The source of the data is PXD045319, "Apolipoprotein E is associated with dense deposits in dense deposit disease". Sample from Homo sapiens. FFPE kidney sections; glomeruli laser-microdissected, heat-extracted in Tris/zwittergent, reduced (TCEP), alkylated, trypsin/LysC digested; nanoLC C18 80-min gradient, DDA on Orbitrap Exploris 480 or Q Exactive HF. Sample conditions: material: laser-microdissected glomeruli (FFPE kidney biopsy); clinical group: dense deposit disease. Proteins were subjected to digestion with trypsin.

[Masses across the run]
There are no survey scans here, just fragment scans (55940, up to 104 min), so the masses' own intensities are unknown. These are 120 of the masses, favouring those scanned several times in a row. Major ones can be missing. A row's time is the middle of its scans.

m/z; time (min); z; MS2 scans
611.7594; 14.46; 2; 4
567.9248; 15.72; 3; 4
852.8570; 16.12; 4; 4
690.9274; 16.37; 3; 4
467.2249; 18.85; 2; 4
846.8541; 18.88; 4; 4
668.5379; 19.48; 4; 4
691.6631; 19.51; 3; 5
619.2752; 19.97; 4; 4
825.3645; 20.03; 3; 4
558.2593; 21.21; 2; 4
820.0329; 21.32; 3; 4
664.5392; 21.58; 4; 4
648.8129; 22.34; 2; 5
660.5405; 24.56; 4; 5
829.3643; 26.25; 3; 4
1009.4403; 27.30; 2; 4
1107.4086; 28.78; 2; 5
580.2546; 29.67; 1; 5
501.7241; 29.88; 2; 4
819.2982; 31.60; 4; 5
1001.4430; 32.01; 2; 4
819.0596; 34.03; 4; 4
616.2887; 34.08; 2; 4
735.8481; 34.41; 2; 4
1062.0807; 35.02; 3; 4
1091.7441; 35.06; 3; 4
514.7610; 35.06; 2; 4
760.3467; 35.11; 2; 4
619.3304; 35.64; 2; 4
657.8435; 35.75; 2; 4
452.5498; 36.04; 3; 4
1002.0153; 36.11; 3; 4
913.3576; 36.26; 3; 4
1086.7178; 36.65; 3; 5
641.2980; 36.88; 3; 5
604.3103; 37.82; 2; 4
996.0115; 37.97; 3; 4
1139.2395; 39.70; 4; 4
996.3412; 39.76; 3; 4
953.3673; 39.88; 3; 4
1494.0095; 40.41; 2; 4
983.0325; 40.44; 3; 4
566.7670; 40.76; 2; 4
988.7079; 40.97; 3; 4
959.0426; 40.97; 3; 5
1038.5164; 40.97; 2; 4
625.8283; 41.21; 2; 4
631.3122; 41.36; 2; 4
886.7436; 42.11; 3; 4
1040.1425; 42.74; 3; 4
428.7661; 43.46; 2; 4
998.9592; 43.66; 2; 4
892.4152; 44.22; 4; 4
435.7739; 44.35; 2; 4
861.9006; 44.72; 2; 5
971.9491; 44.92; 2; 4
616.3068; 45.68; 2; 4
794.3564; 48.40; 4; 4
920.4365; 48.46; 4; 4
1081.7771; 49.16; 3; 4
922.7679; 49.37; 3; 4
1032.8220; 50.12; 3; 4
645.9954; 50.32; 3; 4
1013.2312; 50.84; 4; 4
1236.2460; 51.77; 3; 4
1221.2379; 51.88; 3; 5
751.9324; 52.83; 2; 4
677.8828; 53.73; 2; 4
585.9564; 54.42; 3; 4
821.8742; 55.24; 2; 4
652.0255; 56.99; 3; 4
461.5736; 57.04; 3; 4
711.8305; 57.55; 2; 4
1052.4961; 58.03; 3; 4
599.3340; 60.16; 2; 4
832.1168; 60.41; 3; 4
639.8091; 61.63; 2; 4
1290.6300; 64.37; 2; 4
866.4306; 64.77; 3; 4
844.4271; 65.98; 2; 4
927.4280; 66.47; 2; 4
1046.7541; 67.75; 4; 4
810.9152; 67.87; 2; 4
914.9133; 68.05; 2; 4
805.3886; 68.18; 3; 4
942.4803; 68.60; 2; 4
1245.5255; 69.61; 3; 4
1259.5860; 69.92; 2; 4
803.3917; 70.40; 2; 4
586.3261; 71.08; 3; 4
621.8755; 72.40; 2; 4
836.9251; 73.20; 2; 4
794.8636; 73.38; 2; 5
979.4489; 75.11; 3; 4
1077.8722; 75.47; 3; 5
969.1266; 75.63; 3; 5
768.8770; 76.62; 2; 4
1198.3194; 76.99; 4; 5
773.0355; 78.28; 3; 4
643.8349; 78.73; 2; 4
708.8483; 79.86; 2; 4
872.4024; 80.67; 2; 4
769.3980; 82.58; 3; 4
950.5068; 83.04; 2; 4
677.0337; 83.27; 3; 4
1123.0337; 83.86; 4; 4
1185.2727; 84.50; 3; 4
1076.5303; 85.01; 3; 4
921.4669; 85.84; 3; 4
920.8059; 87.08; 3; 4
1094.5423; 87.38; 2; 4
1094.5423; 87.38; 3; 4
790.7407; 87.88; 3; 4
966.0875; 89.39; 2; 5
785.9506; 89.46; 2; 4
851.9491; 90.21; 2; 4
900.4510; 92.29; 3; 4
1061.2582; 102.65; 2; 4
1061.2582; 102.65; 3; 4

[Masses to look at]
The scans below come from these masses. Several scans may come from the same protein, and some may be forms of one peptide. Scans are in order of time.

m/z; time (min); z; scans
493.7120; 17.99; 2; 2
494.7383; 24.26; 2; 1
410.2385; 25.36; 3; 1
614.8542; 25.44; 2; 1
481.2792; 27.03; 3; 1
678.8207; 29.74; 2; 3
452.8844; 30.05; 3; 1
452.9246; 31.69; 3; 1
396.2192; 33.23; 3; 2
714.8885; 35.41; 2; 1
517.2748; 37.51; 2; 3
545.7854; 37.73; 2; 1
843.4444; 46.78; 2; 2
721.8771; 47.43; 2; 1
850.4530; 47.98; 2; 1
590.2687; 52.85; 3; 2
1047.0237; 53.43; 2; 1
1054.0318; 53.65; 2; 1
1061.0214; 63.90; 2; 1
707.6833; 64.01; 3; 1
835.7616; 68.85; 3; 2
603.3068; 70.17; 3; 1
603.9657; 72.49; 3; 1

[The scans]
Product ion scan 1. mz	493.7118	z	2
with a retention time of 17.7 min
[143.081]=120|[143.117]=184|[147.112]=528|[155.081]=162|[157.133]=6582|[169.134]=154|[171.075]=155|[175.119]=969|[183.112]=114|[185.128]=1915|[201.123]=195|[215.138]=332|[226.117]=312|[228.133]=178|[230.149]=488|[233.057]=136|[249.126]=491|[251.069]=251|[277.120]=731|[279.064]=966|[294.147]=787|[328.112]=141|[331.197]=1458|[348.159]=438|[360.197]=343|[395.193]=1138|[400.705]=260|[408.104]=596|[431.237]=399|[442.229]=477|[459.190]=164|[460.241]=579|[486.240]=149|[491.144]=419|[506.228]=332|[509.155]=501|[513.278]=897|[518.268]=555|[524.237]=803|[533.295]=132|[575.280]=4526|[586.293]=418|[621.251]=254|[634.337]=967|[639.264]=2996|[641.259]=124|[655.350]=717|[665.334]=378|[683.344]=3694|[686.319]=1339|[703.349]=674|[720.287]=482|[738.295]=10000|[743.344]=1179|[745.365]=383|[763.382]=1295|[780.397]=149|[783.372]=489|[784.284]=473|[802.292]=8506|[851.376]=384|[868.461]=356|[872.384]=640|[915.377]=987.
Matches: {"ALM[+31.9898]DETM[+15.9949]K": 0.90}
From: Apolipoprotein E (APOE, P02649)
Peak identities:
147.112	y1
157.133	a2
185.128	b2
230.149	y2-CH4SO
277.120	y2-NH3
294.147	y2
331.197	y3-CH4SO
348.159	b3
395.193	y3
408.104	M[+31.9898]DE internal
460.241	y4-CH4SO
506.228	y4-H2O
509.155	M[+31.9898]DET internal
524.237	y4
621.251	y5-H2O
639.264	y5
738.295	y6-CH4SO
784.284	y6-H2O
802.292	y6
851.376	y7-CH4SO
915.377	y7

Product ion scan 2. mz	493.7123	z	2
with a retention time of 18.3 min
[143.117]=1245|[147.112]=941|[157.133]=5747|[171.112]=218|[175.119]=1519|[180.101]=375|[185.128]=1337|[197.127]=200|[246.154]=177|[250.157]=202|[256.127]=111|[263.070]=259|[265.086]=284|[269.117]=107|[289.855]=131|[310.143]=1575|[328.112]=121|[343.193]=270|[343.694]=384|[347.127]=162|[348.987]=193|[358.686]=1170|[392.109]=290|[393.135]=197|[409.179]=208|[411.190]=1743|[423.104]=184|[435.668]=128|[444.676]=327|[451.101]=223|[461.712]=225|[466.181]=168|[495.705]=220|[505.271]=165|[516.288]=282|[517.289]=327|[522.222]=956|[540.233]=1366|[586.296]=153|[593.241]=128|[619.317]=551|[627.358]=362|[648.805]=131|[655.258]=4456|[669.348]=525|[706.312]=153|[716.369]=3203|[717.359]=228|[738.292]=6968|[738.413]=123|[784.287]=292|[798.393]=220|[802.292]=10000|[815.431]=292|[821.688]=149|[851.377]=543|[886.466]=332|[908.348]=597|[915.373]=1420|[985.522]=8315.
Same precursor as scan 1. A modification may sit on another residue here, which would move the fragments between the two sites. Recurring here: scan 1's b2, y1, y6 and y7.
Matches: {"ALM[+15.9949]DETM[+31.9898]K": 0.90}
From: Apolipoprotein E (APOE, P02649)
Peak identities:
147.112	y1
157.133	a2
185.128	b2
263.070	M[+15.9949]D internal
265.086	TM[+31.9898] internal
310.143	y2
392.109	M[+15.9949]DE internal
393.135	y6-NH3++
411.190	y3
461.712	parent-CH4SO++
522.222	y4-H2O
540.233	y4
655.258	y5
738.292	y6-CH4SO
784.287	y6-H2O
802.292	y6
851.377	y7-CH4SO
915.373	y7

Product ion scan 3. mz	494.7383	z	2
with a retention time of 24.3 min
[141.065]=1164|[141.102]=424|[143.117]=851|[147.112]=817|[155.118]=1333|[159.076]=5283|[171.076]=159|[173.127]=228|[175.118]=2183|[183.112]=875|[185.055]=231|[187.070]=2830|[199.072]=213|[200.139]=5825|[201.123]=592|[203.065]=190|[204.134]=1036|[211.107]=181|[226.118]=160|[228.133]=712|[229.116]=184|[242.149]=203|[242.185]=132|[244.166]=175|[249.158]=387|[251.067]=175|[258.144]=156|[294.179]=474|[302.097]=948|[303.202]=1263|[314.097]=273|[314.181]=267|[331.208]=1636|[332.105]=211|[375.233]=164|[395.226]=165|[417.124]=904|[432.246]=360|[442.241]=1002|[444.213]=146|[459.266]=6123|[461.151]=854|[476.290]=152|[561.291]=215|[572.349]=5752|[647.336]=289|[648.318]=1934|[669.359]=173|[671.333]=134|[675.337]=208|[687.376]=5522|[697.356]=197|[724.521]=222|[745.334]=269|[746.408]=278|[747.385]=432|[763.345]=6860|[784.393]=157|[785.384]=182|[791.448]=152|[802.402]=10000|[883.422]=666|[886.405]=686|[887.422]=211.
Matches: {"DADDLQK[+27.9949]R": 0.90}
From: Apolipoprotein E (APOE, P02649)
Peak identities:
159.076	a2
175.118	y1
187.070	b2
201.123	DL-CO internal
229.116	DL internal
242.149	LQ internal
302.097	b3
314.181	y2-NH3
331.208	y2
417.124	b4
442.241	y3-NH3
459.266	y3
572.349	y4
669.359	y5-H2O
687.376	y5
784.393	y6-H2O
802.402	y6

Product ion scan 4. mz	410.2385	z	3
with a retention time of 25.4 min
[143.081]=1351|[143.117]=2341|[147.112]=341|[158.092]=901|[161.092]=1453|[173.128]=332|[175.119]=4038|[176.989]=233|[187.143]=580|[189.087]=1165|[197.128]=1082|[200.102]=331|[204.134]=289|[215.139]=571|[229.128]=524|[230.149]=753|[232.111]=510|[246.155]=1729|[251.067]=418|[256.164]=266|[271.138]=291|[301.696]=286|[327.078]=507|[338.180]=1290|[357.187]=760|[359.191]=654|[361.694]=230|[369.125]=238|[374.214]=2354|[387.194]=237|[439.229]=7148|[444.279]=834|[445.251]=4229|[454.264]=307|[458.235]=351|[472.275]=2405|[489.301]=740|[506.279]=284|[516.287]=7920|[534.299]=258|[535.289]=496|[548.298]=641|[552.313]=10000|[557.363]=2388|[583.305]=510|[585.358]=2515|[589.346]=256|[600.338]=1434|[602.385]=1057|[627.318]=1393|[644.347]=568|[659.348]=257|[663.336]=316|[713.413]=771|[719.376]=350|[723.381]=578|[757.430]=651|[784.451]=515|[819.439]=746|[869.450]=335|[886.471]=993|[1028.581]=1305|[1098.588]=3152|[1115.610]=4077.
Matches: {"LSK[+14.0157]ELQAAQAR": 0.75, "something else": 0.25}
From: Apolipoprotein E (APOE, P02649), if the peptide is right
Peak identities:
143.081	AA internal
158.092	y1-NH3
173.128	a2
175.119	y1
200.102	QA internal
229.128	y2-NH3
230.149	SK[+14.0157] internal
246.155	y2
271.138	QAA internal
357.187	y3-NH3
359.191	SK[+14.0157]E internal
374.214	y3
444.279	a4
445.251	y4
454.264	b4-H2O
472.275	b4
506.279	y9-NH3++
516.287	y5
557.363	a5
585.358	b5
627.318	y6-NH3
644.347	y6
713.413	b6
757.430	y7
784.451	b7
869.450	y8-NH3
886.471	y8
1028.581	y9
1098.588	y10-NH3
1115.610	y10

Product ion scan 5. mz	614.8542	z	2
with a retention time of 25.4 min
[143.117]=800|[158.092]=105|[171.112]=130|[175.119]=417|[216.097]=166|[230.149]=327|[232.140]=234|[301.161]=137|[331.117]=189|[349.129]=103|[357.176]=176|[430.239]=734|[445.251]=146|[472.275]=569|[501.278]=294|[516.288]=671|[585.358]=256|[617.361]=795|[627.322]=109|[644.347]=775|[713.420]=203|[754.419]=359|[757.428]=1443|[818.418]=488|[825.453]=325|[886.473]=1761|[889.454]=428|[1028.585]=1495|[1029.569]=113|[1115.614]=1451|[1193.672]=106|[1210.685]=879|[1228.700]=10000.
Matches: {"LSK[+14.0157]ELQAAQAR": 0.90}
From: Apolipoprotein E (APOE, P02649)
Peak identities:
158.092	y1-NH3
175.119	y1
445.251	y4
472.275	b4
516.288	y5
585.358	b5
627.322	y6-NH3
644.347	y6
713.420	b6
757.428	y7
886.473	y8
1028.585	y9
1115.614	y10
1228.700	parent

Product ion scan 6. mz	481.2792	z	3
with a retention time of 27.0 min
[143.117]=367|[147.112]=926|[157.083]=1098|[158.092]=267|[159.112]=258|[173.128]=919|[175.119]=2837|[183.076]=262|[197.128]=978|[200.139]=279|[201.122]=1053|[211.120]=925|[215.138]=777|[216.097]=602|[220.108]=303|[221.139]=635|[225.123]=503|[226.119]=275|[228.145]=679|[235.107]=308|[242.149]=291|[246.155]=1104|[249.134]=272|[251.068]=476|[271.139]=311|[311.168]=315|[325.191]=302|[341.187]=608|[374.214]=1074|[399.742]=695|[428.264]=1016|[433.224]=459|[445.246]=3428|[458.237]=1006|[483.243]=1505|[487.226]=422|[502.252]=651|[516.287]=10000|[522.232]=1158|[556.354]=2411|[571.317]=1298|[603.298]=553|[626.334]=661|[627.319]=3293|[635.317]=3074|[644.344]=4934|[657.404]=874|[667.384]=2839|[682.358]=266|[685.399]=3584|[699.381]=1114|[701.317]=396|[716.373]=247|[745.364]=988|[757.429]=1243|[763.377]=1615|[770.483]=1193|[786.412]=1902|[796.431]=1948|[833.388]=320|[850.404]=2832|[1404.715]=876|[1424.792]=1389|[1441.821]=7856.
Against scan 5, this peptide measures about 213.12 Da heavier. Shared peaks include that scan's y1, y4, y5, y6 and y7. Shifted by that mass: scan 5's b4 to 685.399 (b6 here).
Matches: {"ARLSKELQAAQAR": 0.99}
From: Apolipoprotein E (APOE, P02649)
Peak identities:
158.092	y1-NH3
175.119	y1
211.120	b2-NH3
228.145	b2
242.149	LQ internal
246.155	y2
271.139	QAA internal
374.214	y3
399.742	b7++
428.264	b4
445.246	y4
516.287	y5
556.354	b5
627.319	y6-NH3
644.344	y6
657.404	a6
667.384	b6-H2O
685.399	b6
757.429	y7
1441.821	parent
Further peaks fit a co-eluting peptide: ISQLEM[+15.9949]AR, 2+, precursor 482.25. Ions: b2 201.122, y4 522.232, y5 635.317, y6 763.377, y7 850.404

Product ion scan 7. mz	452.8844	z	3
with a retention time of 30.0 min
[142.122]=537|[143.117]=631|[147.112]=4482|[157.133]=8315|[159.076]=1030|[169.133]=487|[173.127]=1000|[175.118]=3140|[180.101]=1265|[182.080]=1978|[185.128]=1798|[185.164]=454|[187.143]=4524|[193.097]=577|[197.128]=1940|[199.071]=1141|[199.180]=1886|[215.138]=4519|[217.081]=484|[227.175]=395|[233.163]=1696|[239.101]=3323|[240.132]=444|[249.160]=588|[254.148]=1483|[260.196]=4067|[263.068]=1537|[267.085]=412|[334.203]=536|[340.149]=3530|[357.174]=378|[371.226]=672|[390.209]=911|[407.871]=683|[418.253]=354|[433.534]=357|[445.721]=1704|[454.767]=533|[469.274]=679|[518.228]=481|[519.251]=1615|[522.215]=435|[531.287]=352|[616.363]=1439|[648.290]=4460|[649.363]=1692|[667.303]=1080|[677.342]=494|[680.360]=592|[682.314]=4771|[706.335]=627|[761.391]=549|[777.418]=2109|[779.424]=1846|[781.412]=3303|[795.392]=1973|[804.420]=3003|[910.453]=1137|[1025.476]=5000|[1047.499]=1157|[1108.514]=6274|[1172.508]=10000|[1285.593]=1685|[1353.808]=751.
Compared with scan 2, the neutral mass is about 370.22 Da heavier. The peaks in common include that scan's b2 and y1. Moved by the same mass: scan 2's y2 to 680.360 (y5 here), y3 to 781.412 (y6 here), y4 to 910.453 (y7 here), y5 to 1025.476 (y8 here), y6 to 1172.508 (y9 here).
Matches: {"ALM[+15.9949]DETM[+31.9898]KELK": 0.90}
From: Apolipoprotein E (APOE, P02649)
Peak identities:
147.112	y1
157.133	a2
185.128	b2
260.196	y2
371.226	y3-H2O
680.360	y5
781.412	y6
910.453	y7
1025.476	y8
1108.514	y9-CH4SO
1172.508	y9
1285.593	y10

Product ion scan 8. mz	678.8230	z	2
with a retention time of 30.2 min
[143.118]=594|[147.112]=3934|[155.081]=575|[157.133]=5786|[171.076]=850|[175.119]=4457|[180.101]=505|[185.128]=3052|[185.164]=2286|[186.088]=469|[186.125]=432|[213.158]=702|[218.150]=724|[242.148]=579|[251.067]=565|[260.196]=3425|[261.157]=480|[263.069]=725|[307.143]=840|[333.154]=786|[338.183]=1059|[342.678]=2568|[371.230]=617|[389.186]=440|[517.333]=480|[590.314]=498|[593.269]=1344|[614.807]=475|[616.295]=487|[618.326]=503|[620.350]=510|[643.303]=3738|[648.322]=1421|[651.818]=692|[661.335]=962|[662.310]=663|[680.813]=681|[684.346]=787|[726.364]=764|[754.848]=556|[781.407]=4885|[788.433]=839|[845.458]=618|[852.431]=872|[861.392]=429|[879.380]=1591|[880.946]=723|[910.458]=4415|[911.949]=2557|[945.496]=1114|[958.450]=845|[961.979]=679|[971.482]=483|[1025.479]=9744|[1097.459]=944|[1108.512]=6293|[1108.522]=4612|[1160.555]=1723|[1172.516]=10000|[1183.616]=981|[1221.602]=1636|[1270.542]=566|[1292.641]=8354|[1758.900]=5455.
Same neutral mass as scan 7, in a different charge state and at about the same time. The peaks in common include scan 7's b2, y1, y2, y6, y7, y8 and y9.
Matches: {"ALM[+15.9949]DETM[+31.9898]KELK": 0.90}
From: Apolipoprotein E (APOE, P02649)
Peak identities:
147.112	y1
157.133	a2
185.128	b2
260.196	y2
263.069	M[+15.9949]D internal
371.230	y3-H2O
517.333	y4
643.303	y10++
781.407	y6
910.458	y7
1025.479	y8
1108.512	y9-CH4SO
1172.516	y9
1221.602	y10-CH4SO

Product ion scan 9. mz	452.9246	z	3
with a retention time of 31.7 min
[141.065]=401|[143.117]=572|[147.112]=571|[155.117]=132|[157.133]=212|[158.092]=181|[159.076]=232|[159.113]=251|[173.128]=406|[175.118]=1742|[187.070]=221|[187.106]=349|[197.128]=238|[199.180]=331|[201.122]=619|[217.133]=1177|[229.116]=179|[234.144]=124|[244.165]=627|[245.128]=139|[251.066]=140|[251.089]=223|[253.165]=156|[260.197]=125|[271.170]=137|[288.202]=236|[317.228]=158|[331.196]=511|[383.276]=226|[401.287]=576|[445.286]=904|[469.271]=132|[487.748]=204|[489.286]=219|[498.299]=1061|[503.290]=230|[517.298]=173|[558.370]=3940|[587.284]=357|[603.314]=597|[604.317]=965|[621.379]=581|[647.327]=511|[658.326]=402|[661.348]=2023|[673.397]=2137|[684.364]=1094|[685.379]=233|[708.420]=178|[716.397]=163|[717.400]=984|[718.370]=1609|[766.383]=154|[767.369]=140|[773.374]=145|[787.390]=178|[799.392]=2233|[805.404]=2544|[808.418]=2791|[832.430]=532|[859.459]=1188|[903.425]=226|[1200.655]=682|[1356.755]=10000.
Matches: {"LLRDADDLQK[+14.0157]R": 0.90}
From: Apolipoprotein E (APOE, P02649)
Peak identities:
158.092	y1-NH3
175.118	y1
199.180	a2
317.228	y2
383.276	b3
445.286	y3
487.748	y8++
498.299	b4
558.370	y4
673.397	y5
684.364	b6
799.392	b7
859.459	y7
1356.755	parent

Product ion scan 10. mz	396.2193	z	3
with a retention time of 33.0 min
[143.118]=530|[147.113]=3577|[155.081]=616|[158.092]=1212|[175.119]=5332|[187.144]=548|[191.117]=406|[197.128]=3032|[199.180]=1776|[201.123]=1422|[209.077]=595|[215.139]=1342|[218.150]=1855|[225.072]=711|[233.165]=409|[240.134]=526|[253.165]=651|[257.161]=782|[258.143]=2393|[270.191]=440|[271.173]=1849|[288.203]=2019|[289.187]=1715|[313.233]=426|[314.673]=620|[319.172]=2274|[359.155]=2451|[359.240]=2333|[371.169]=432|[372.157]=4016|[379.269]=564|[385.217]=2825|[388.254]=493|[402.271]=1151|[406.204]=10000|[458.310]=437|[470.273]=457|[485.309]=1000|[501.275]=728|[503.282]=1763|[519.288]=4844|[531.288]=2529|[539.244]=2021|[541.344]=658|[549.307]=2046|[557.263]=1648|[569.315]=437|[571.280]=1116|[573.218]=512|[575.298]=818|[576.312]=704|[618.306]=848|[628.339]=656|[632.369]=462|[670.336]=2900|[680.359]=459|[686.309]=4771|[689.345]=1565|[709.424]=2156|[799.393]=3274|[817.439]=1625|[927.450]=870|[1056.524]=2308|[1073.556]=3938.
Compared with scan 9, this peptide measures about 170.12 Da lighter. Shared peaks include that scan's b7. Moved by the same mass: scan 9's y2 to 147.113 (y1 here), y4 to 388.254 (y3 here), y5 to 503.282 (y4 here), y7 to 689.345 (y6 here).
Matches: {"LLRDADDLQK": 0.98}
From: Apolipoprotein E (APOE, P02649)
Peak identities:
147.113	y1
199.180	a2
257.161	y2-H2O
258.143	y2-NH3
385.217	LRD internal
388.254	y3
503.282	y4
618.306	y5
689.345	y6
799.393	b7
1056.524	y9-NH3
1073.556	y9

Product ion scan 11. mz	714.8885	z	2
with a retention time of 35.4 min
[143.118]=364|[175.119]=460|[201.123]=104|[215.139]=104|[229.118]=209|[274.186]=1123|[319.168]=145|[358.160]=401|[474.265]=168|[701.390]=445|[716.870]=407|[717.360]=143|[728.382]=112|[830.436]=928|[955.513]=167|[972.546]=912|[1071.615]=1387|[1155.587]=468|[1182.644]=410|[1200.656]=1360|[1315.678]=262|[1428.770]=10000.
Matches: {"LDEVK[+14.0157]EQVAEVR": 0.90}
From: Apolipoprotein E (APOE, P02649)
Peak identities:
175.119	y1
201.123	a2
229.118	b2
274.186	y2
358.160	b3
474.265	y4
701.390	y6
728.382	b6
830.436	y7
955.513	b8
972.546	y8
1071.615	y9
1155.587	b10
1182.644	y10-H2O
1200.656	y10
1315.678	y11
1428.770	parent

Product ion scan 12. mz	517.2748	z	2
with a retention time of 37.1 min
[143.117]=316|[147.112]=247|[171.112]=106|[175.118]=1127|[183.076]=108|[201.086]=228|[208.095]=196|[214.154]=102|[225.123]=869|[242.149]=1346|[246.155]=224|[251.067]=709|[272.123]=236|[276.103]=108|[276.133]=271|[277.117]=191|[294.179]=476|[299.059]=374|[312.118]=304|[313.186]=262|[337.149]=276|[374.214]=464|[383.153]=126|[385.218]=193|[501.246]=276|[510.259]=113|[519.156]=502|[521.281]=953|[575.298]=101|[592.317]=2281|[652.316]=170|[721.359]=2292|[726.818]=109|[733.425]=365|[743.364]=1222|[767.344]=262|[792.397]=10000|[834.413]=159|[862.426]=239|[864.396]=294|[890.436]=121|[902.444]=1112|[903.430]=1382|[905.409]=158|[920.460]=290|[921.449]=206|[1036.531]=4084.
Matches: {"LQAEAFQAR": 0.99}
From: Apolipoprotein E (APOE, P02649)
Peak identities:
175.118	y1
183.076	AE-H2O internal
201.086	AE internal
214.154	a2
225.123	b2-NH3
242.149	b2
246.155	y2
272.123	AEA internal
276.133	FQ internal
313.186	b3
374.214	y3
521.281	y4
592.317	y5
721.359	y6
792.397	y7
902.444	y8-H2O
903.430	y8-NH3
920.460	y8

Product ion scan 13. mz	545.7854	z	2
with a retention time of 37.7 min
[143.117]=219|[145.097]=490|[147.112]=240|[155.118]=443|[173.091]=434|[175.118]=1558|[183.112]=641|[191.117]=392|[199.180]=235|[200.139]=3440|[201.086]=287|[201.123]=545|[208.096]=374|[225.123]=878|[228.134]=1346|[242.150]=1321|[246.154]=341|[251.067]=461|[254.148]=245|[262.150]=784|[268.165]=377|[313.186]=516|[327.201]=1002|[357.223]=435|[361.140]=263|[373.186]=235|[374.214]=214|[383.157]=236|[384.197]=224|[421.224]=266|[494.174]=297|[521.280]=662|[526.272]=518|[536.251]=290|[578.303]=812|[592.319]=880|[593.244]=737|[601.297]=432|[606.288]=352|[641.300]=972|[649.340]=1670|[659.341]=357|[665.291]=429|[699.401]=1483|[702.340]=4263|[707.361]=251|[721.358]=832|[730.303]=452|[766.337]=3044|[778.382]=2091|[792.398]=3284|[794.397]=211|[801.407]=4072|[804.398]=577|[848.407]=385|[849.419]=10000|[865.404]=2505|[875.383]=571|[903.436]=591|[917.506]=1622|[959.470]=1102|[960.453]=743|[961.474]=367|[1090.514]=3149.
Against scan 12, this peptide measures about 57.02 Da heavier. The peaks in common include that scan's b2, b3, y1, y2, y3, y4 and y5. Shifted by that mass: that scan's y6 to 778.382, y7 to 849.419.
Matches: {"LQAE[+57.0215]AFQAR": 0.65, "something else": 0.35}
From: Apolipoprotein E (APOE, P02649), if the peptide is right
Peak identities:
175.118	y1
225.123	b2-NH3
242.150	b2
246.154	y2
313.186	b3
374.214	y3
521.280	y4
592.319	y5
778.382	y6
849.419	y7
959.470	y8-H2O
960.453	y8-NH3

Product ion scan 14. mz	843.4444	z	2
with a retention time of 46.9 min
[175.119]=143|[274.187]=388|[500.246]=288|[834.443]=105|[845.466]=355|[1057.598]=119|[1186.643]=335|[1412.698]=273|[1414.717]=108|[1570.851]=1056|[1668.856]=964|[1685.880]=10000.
Against scan 11, the neutral mass is about 257.11 Da heavier. The peaks in common include scan 11's y1 and y2. Moved by the same mass: that scan's b10 to 1412.698 (b12 here).
Matches: {"DRLDEVKEQVAEVR": 0.90}
From: Apolipoprotein E (APOE, P02649)
Peak identities:
175.119	y1
274.187	y2
500.246	b4
834.443	parent-H2O++
1057.598	y9
1186.643	y10
1412.698	b12
1570.851	y13
1685.880	parent

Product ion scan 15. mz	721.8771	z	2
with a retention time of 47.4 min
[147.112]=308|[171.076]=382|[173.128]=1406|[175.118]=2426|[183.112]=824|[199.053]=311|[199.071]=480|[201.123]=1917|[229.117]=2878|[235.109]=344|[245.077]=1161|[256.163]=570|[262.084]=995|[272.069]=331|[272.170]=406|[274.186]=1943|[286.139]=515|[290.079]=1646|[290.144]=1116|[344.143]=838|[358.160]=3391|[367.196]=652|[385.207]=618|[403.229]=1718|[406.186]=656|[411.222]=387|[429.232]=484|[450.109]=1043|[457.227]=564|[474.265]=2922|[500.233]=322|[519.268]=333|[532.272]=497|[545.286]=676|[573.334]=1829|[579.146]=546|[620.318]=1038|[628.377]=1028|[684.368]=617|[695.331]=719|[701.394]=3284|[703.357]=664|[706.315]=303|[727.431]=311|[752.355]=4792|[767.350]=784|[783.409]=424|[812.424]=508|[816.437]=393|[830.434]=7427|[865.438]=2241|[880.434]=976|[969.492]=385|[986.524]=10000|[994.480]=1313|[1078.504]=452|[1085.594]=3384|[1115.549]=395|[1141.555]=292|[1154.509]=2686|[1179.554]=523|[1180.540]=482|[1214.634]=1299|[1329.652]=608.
Against scan 11, this peptide measures about 13.98 Da heavier. Recurring here: scan 11's b2, b3, y1, y2, y4, y6 and y7. Shifted by that mass: that scan's b8 to 969.492, y8 to 986.524, y9 to 1085.594, y10 to 1214.634, y11 to 1329.652.
Matches: {"LDEVK[+27.9949]EQVAEVR": 0.90}
From: Apolipoprotein E (APOE, P02649)
Peak identities:
175.118	y1
201.123	a2
229.117	b2
245.077	DE internal
256.163	VK[+27.9949] internal
274.186	y2
286.139	K[+27.9949]E internal
344.143	DEV internal
358.160	b3
367.196	EVK[+27.9949]-H2O internal
385.207	EVK[+27.9949] internal
403.229	y3
429.232	a4
457.227	b4
474.265	y4
500.233	DEVK[+27.9949] internal
573.334	y5
684.368	y6-NH3
701.394	y6
812.424	y7-H2O
830.434	y7
969.492	b8
986.524	y8
1085.594	y9
1214.634	y10
1329.652	y11

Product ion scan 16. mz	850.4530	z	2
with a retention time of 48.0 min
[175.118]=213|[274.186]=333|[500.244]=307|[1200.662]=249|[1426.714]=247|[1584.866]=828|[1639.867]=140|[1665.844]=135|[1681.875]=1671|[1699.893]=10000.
Matches: {"DRLDEVK[+14.0157]EQVAEVR": 0.25, "DRLDEVKE[+14.0157]QVAEVR": 0.05, "DRLDEVKEQVAE[+14.0157]VR": 0.05, "something else": 0.65}
The site of the modification is ambiguous.
From: Apolipoprotein E (APOE, P02649), if the peptide is right
Peak identities, assuming the first:
175.118	y1
274.186	y2
500.244	b4
1200.662	y10
1426.714	b12
1584.866	y13
1699.893	parent

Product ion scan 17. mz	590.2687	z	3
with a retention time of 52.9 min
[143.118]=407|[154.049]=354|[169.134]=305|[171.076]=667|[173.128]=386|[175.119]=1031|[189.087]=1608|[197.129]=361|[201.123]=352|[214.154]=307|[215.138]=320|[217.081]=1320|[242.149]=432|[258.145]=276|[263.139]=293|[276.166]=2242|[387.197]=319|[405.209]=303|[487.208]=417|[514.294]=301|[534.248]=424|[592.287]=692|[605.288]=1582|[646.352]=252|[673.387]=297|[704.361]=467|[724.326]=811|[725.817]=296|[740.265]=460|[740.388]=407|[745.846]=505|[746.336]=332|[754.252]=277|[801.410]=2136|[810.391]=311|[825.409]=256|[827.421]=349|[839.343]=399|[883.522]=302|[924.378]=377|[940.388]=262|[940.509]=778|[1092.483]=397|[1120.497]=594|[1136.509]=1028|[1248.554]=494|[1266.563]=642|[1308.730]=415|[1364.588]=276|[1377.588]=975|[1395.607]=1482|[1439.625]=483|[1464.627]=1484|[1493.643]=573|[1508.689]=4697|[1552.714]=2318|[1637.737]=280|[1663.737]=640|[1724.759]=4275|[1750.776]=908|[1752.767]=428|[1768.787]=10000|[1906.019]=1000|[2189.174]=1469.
Matches: {"SELEEQLTPVAEETR, carrying a calcium ion in place of two protons (+37.947 Da) at an undetermined site": 0.90}
From: Apolipoprotein E (APOE, P02649)
Peak identities:
175.119	y1
189.087	a2
217.081	b2
276.166	y2
387.197	y3-H2O
405.209	y3
534.248	y4
605.288	y5
704.361	y6
754.252	b6
801.410	y7
1364.588	b12
1439.625	y12
1552.714	y13
1663.737	y14-H2O
1768.787	parent

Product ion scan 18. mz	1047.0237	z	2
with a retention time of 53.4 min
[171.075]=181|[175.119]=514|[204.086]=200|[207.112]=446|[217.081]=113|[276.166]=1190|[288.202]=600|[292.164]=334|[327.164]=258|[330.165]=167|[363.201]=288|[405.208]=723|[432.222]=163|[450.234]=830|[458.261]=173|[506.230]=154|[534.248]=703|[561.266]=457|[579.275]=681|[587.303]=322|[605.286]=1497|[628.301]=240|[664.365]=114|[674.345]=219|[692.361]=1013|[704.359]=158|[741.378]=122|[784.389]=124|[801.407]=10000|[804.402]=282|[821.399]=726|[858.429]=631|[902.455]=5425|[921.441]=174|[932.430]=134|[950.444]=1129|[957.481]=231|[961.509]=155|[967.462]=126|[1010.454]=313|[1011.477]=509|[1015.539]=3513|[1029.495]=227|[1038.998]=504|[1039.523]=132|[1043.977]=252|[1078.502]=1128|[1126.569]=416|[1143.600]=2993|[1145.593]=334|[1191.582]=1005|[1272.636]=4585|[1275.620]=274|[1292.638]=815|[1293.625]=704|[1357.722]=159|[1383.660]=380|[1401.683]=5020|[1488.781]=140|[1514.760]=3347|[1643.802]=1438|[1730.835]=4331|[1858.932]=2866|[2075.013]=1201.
Compared with scan 17, this peptide measures about 324.25 Da heavier. The peaks in common include that scan's y1, y2, y3, y4, y5, y6 and y7. Shifted by that mass: that scan's b6 to 1078.502 (b9 here).
Matches: {"AYKSELEEQLTPVAEETR": 0.99}
From: Apolipoprotein E (APOE, P02649)
Peak identities:
175.119	y1
207.112	a2
217.081	SE internal
276.166	y2
292.164	YK internal
330.165	SEL internal
363.201	b3
405.208	y3
432.222	b4-H2O
450.234	b4
458.261	KSEL internal
534.248	y4
561.266	b5-H2O
579.275	b5
605.286	y5
664.365	a6
674.345	b6-H2O
692.361	b6
704.359	y6
784.389	y7-NH3
801.407	y7
821.399	b7
902.455	y8
932.430	b8-H2O
950.444	b8
1015.539	y9
1078.502	b9
1126.569	y10-NH3
1143.600	y10
1191.582	b10
1272.636	y11
1292.638	b11
1383.660	y12-H2O
1401.683	y12
1514.760	y13
1643.802	y14
1730.835	y15
1858.932	y16

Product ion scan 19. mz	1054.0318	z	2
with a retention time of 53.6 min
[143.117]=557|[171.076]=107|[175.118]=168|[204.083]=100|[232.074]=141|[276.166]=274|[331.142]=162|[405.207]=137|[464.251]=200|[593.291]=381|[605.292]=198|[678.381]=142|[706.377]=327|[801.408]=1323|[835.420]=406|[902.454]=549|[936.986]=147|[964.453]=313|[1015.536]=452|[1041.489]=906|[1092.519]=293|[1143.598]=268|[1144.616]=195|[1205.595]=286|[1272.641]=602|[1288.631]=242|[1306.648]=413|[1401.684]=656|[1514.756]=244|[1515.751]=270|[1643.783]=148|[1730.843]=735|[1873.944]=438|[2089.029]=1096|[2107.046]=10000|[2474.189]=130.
Against scan 18, the neutral mass is about 14.02 Da heavier. Recurring here: that scan's y7, y8, y9, y10, y11, y12, y13 and y15. Shifted by that mass: scan 18's b4 to 464.251, b5 to 593.291, b6 to 706.377, b7 to 835.420, b8 to 964.453.
Matches: {"AYK[+14.0157]SELEEQLTPVAEETR": 0.90}
From: Apolipoprotein E (APOE, P02649)
Peak identities:
175.118	y1
276.166	y2
405.207	y3
464.251	b4
593.291	b5
605.292	y5
678.381	a6
706.377	b6
801.408	y7
835.420	b7
902.454	y8
936.986	y16++
964.453	b8
1015.536	y9
1092.519	b9
1143.598	y10
1205.595	b10
1272.641	y11
1288.631	b11-H2O
1306.648	b11
1401.684	y12
1514.756	y13
1515.751	y13 M+1
1730.843	y15
2107.046	parent

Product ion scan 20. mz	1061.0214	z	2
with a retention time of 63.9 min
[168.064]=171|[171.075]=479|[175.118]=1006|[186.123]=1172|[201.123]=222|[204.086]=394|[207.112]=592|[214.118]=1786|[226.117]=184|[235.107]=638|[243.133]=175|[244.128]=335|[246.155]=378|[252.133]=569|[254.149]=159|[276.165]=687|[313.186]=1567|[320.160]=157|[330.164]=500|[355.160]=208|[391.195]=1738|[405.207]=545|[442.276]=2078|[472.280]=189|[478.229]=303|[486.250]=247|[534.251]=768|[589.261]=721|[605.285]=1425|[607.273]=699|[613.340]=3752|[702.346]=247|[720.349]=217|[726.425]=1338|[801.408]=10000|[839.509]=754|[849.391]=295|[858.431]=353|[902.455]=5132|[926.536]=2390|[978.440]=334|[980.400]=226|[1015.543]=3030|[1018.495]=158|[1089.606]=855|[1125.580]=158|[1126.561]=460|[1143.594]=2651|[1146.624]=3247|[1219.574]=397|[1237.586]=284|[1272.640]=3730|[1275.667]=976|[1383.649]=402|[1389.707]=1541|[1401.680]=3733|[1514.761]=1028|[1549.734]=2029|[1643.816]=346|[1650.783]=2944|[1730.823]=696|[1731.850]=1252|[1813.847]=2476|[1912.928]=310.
Against scan 18, this peptide measures about 28.00 Da heavier. The peaks in common include that scan's y8, y9, y10, y11, y12, y13, y14 and y15. Shifted by that mass: that scan's b3 to 391.195, b4 to 478.229, b5 to 607.273, b6 to 720.349, b7 to 849.391.
Matches: {"AYK[+27.9949]SELEEQLTPVAEETR": 0.90}
From: Apolipoprotein E (APOE, P02649)
Peak identities:
175.118	y1
207.112	a2
226.117	K[+27.9949]S-H2O internal
235.107	b2
243.133	EL internal
244.128	K[+27.9949]S internal
276.165	y2
320.160	YK[+27.9949] internal
330.164	SEL internal
391.195	b3
405.207	y3
478.229	b4
486.250	K[+27.9949]SEL internal
534.251	y4
589.261	b5-H2O
605.285	y5
607.273	b5
702.346	b6-H2O
720.349	b6
801.408	y7
849.391	b7
902.455	y8
978.440	b8
1015.543	y9
1125.580	y10-H2O
1126.561	y10-NH3
1143.594	y10
1219.574	b10
1272.640	y11
1383.649	y12-H2O
1401.680	y12
1514.761	y13
1643.816	y14
1730.823	y15

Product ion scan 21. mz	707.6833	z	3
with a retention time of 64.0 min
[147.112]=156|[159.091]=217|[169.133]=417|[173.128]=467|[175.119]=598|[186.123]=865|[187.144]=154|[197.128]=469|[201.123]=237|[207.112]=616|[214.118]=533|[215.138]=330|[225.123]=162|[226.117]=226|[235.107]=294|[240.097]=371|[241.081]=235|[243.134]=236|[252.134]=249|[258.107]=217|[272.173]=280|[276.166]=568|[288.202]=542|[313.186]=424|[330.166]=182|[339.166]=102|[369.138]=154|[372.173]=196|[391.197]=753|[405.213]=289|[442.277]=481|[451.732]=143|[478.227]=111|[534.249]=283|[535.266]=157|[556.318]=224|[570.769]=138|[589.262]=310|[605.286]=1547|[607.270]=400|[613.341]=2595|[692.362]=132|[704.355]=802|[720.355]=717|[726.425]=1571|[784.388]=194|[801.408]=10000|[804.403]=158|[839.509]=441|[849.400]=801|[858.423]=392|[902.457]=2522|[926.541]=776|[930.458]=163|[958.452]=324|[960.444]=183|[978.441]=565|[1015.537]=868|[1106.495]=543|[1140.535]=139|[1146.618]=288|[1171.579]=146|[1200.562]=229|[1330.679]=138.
The same neutral mass as scan 20, at another charge and at about the same time. Shared peaks include that scan's y1, y2, y3, y4, y5, y7, y8 and y9.
Matches: {"AYK[+27.9949]SELEEQLTPVAEETR": 0.85, "something else": 0.15}
From: Apolipoprotein E (APOE, P02649)
Peak identities:
169.133	PV-CO internal
175.119	y1
187.144	LT-CO internal
197.128	PV internal
207.112	a2
215.138	LT internal
225.123	EL-H2O internal
235.107	b2
240.097	EQ-H2O internal
243.134	EL internal
258.107	EQ internal
276.166	y2
330.166	SEL internal
372.173	ELE internal
391.197	b3
405.213	y3
451.732	y8++
478.227	b4
534.249	y4
589.262	b5-H2O
605.286	y5
607.270	b5
692.362	a6
704.355	y6
720.355	b6
784.388	y7-NH3
801.408	y7
849.400	b7
902.457	y8
978.441	b8
1015.537	y9
1106.495	b9

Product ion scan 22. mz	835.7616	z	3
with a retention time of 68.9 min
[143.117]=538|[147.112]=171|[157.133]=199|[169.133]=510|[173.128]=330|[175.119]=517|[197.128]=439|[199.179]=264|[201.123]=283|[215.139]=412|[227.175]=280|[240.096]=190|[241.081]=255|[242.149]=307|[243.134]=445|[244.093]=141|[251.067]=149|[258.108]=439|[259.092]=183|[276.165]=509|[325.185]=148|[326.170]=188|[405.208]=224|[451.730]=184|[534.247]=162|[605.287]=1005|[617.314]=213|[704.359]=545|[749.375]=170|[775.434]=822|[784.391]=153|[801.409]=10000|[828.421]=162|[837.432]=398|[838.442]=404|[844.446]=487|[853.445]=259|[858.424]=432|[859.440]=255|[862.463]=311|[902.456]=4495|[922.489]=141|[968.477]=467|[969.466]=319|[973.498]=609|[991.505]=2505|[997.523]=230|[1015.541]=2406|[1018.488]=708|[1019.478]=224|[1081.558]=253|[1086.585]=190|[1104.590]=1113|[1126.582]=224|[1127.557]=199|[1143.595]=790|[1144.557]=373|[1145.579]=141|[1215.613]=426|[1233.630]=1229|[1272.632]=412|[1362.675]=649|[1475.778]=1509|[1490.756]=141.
Against scan 18, this peptide measures about 412.23 Da heavier. The peaks in common include that scan's y4, y5, y6, y7, y8, y9, y10 and y11. Shifted by that mass: that scan's b3 to 775.434 (b6 here), b4 to 862.463 (b7 here), b5 to 991.505 (b8 here), b6 to 1104.590 (b9 here), b7 to 1233.630 (b10 here).
Matches: {"ELKAYK[+42.0106]SELEEQLTPVAEETR": 0.80, "ELK[+42.0106]AYKSELEEQLTPVAEETR": 0.10}
The site of the modification is ambiguous.
From: Apolipoprotein E (APOE, P02649)
Peak identities, assuming the first:
143.117	imm. K(ac)
169.133	PV-CO internal
175.119	y1
197.128	PV internal
215.139	a2
240.096	EQ-H2O internal
241.081	EE-H2O internal
242.149	QL internal
243.134	b2
258.108	EQ internal
259.092	EE internal
276.165	y2
405.208	y3
451.730	y8++
534.247	y4
605.287	y5
617.314	b10++
704.359	y6
749.375	y13-NH3++
775.434	b6
784.391	y7-NH3
801.409	y7
844.446	b7-H2O
862.463	b7
902.456	y8
973.498	b8-H2O
991.505	b8
997.523	y9-H2O
1015.541	y9
1086.585	b9-H2O
1104.590	b9
1126.582	y10-NH3
1143.595	y10
1215.613	b10-H2O
1233.630	b10
1272.632	y11
1362.675	b11

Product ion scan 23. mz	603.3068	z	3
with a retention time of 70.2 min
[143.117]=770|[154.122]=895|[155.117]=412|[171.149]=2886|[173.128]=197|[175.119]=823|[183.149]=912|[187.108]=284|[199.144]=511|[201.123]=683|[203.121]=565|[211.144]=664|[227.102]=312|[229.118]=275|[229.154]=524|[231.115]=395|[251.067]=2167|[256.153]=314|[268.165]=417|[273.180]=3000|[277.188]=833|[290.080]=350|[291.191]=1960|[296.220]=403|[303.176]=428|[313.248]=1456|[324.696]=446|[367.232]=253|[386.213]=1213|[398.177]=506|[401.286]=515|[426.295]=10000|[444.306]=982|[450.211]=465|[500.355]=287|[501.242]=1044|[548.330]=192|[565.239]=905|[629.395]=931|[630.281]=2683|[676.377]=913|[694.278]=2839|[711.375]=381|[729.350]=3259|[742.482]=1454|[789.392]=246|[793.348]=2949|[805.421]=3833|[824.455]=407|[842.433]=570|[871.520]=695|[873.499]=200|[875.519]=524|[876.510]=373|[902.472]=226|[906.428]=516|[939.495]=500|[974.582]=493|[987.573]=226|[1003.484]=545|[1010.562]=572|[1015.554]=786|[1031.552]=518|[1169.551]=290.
Matches: {"LK[+14.0157]SWFEPLVEDM[+15.9949]QR": 0.80, "something else": 0.20}
From: Apolipoprotein E (APOE, P02649), if the peptide is right
Peak identities:
175.119	y1
256.153	b4-H2O++
303.176	y2
386.213	y3-CH4SO
450.211	y3
501.242	y4-CH4SO
565.239	y4
630.281	y5-CH4SO
676.377	b5
694.278	y5
729.350	y6-CH4SO
793.348	y6
805.421	b6
842.433	y7-CH4SO
902.472	b7
906.428	y7
1003.484	y8
1015.554	b8

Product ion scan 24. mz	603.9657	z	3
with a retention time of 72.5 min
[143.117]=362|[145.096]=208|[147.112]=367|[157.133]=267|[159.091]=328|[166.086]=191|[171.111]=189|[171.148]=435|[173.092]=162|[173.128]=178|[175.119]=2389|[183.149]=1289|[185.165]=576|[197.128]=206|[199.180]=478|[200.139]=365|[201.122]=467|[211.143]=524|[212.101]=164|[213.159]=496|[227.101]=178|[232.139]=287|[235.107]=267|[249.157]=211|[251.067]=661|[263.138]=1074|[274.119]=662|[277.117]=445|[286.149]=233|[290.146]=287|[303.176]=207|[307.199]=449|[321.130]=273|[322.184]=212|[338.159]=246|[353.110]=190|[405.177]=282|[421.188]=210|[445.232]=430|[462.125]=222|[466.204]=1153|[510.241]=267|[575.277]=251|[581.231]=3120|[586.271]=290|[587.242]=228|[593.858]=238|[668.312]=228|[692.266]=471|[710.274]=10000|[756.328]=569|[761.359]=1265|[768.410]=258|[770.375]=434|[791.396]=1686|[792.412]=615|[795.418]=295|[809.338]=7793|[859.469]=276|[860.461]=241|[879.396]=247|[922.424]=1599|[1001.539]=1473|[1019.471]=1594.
Matches: {"LKSWFEPLVEDM[+31.9898]QR": 0.90}
From: Apolipoprotein E (APOE, P02649)
Peak identities:
159.091	imm. W
175.119	y1
183.149	PL-CO internal
185.165	LV-CO internal
211.143	PL internal
213.159	LV internal
227.101	EP internal
274.119	SW internal
277.117	FE internal
286.149	y2-NH3
303.176	y2
405.177	y6++
466.204	y3
510.241	y8++
581.231	y4
692.266	y5-H2O
710.274	y5
791.396	b6
809.338	y6
922.424	y7
1001.539	b8
1019.471	y8

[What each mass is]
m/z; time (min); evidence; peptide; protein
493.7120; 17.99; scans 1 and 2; ALM[+31.9898]DETM[+15.9949]K; APOE
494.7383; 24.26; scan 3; DADDLQK[+27.9949]R; APOE
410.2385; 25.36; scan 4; LSK[+14.0157]ELQAAQAR (uncertain); APOE, if the peptide is right
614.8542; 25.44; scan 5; LSK[+14.0157]ELQAAQAR; APOE
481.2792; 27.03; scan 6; ARLSKELQAAQAR; APOE
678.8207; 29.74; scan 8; ALM[+15.9949]DETM[+31.9898]KELK; APOE
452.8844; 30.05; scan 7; ALM[+15.9949]DETM[+31.9898]KELK; APOE
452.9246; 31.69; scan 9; LLRDADDLQK[+14.0157]R; APOE
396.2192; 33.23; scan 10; LLRDADDLQK; APOE
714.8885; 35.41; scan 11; LDEVK[+14.0157]EQVAEVR; APOE
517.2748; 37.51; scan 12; LQAEAFQAR; APOE
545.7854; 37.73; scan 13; LQAE[+57.0215]AFQAR (uncertain); APOE, if the peptide is right
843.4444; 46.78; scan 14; DRLDEVKEQVAEVR; APOE
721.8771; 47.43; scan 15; LDEVK[+27.9949]EQVAEVR; APOE
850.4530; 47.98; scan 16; DRLDEVK[+14.0157]EQVAEVR (only a guess); APOE, if the peptide is right
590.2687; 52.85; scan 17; SELEEQLTPVAEETR plus a calcium ion in place of two protons (+37.947 Da), site not determined; APOE
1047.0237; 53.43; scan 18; AYKSELEEQLTPVAEETR; APOE
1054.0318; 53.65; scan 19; AYK[+14.0157]SELEEQLTPVAEETR; APOE
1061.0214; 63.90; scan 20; AYK[+27.9949]SELEEQLTPVAEETR; APOE
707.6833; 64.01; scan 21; AYK[+27.9949]SELEEQLTPVAEETR; APOE
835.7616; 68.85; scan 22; ELKAYK[+42.0106]SELEEQLTPVAEETR (site uncertain); APOE
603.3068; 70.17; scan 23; LK[+14.0157]SWFEPLVEDM[+15.9949]QR (uncertain); APOE, if the peptide is right
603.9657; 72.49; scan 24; LKSWFEPLVEDM[+31.9898]QR; APOE

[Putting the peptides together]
- Scans 1, 2, 3, 5, 6, 7, 8, 9, 10, 11, 12, 14, 15, 17, 18, 19, 20, 21, 22 and 24: 14 peptides of Apolipoprotein E (APOE, P02649). These scans cover residues 80-121, 166-176, 245-258 and 270-292 of its 317 residues. Scans 4, 13, 16 and 23 may belong here too.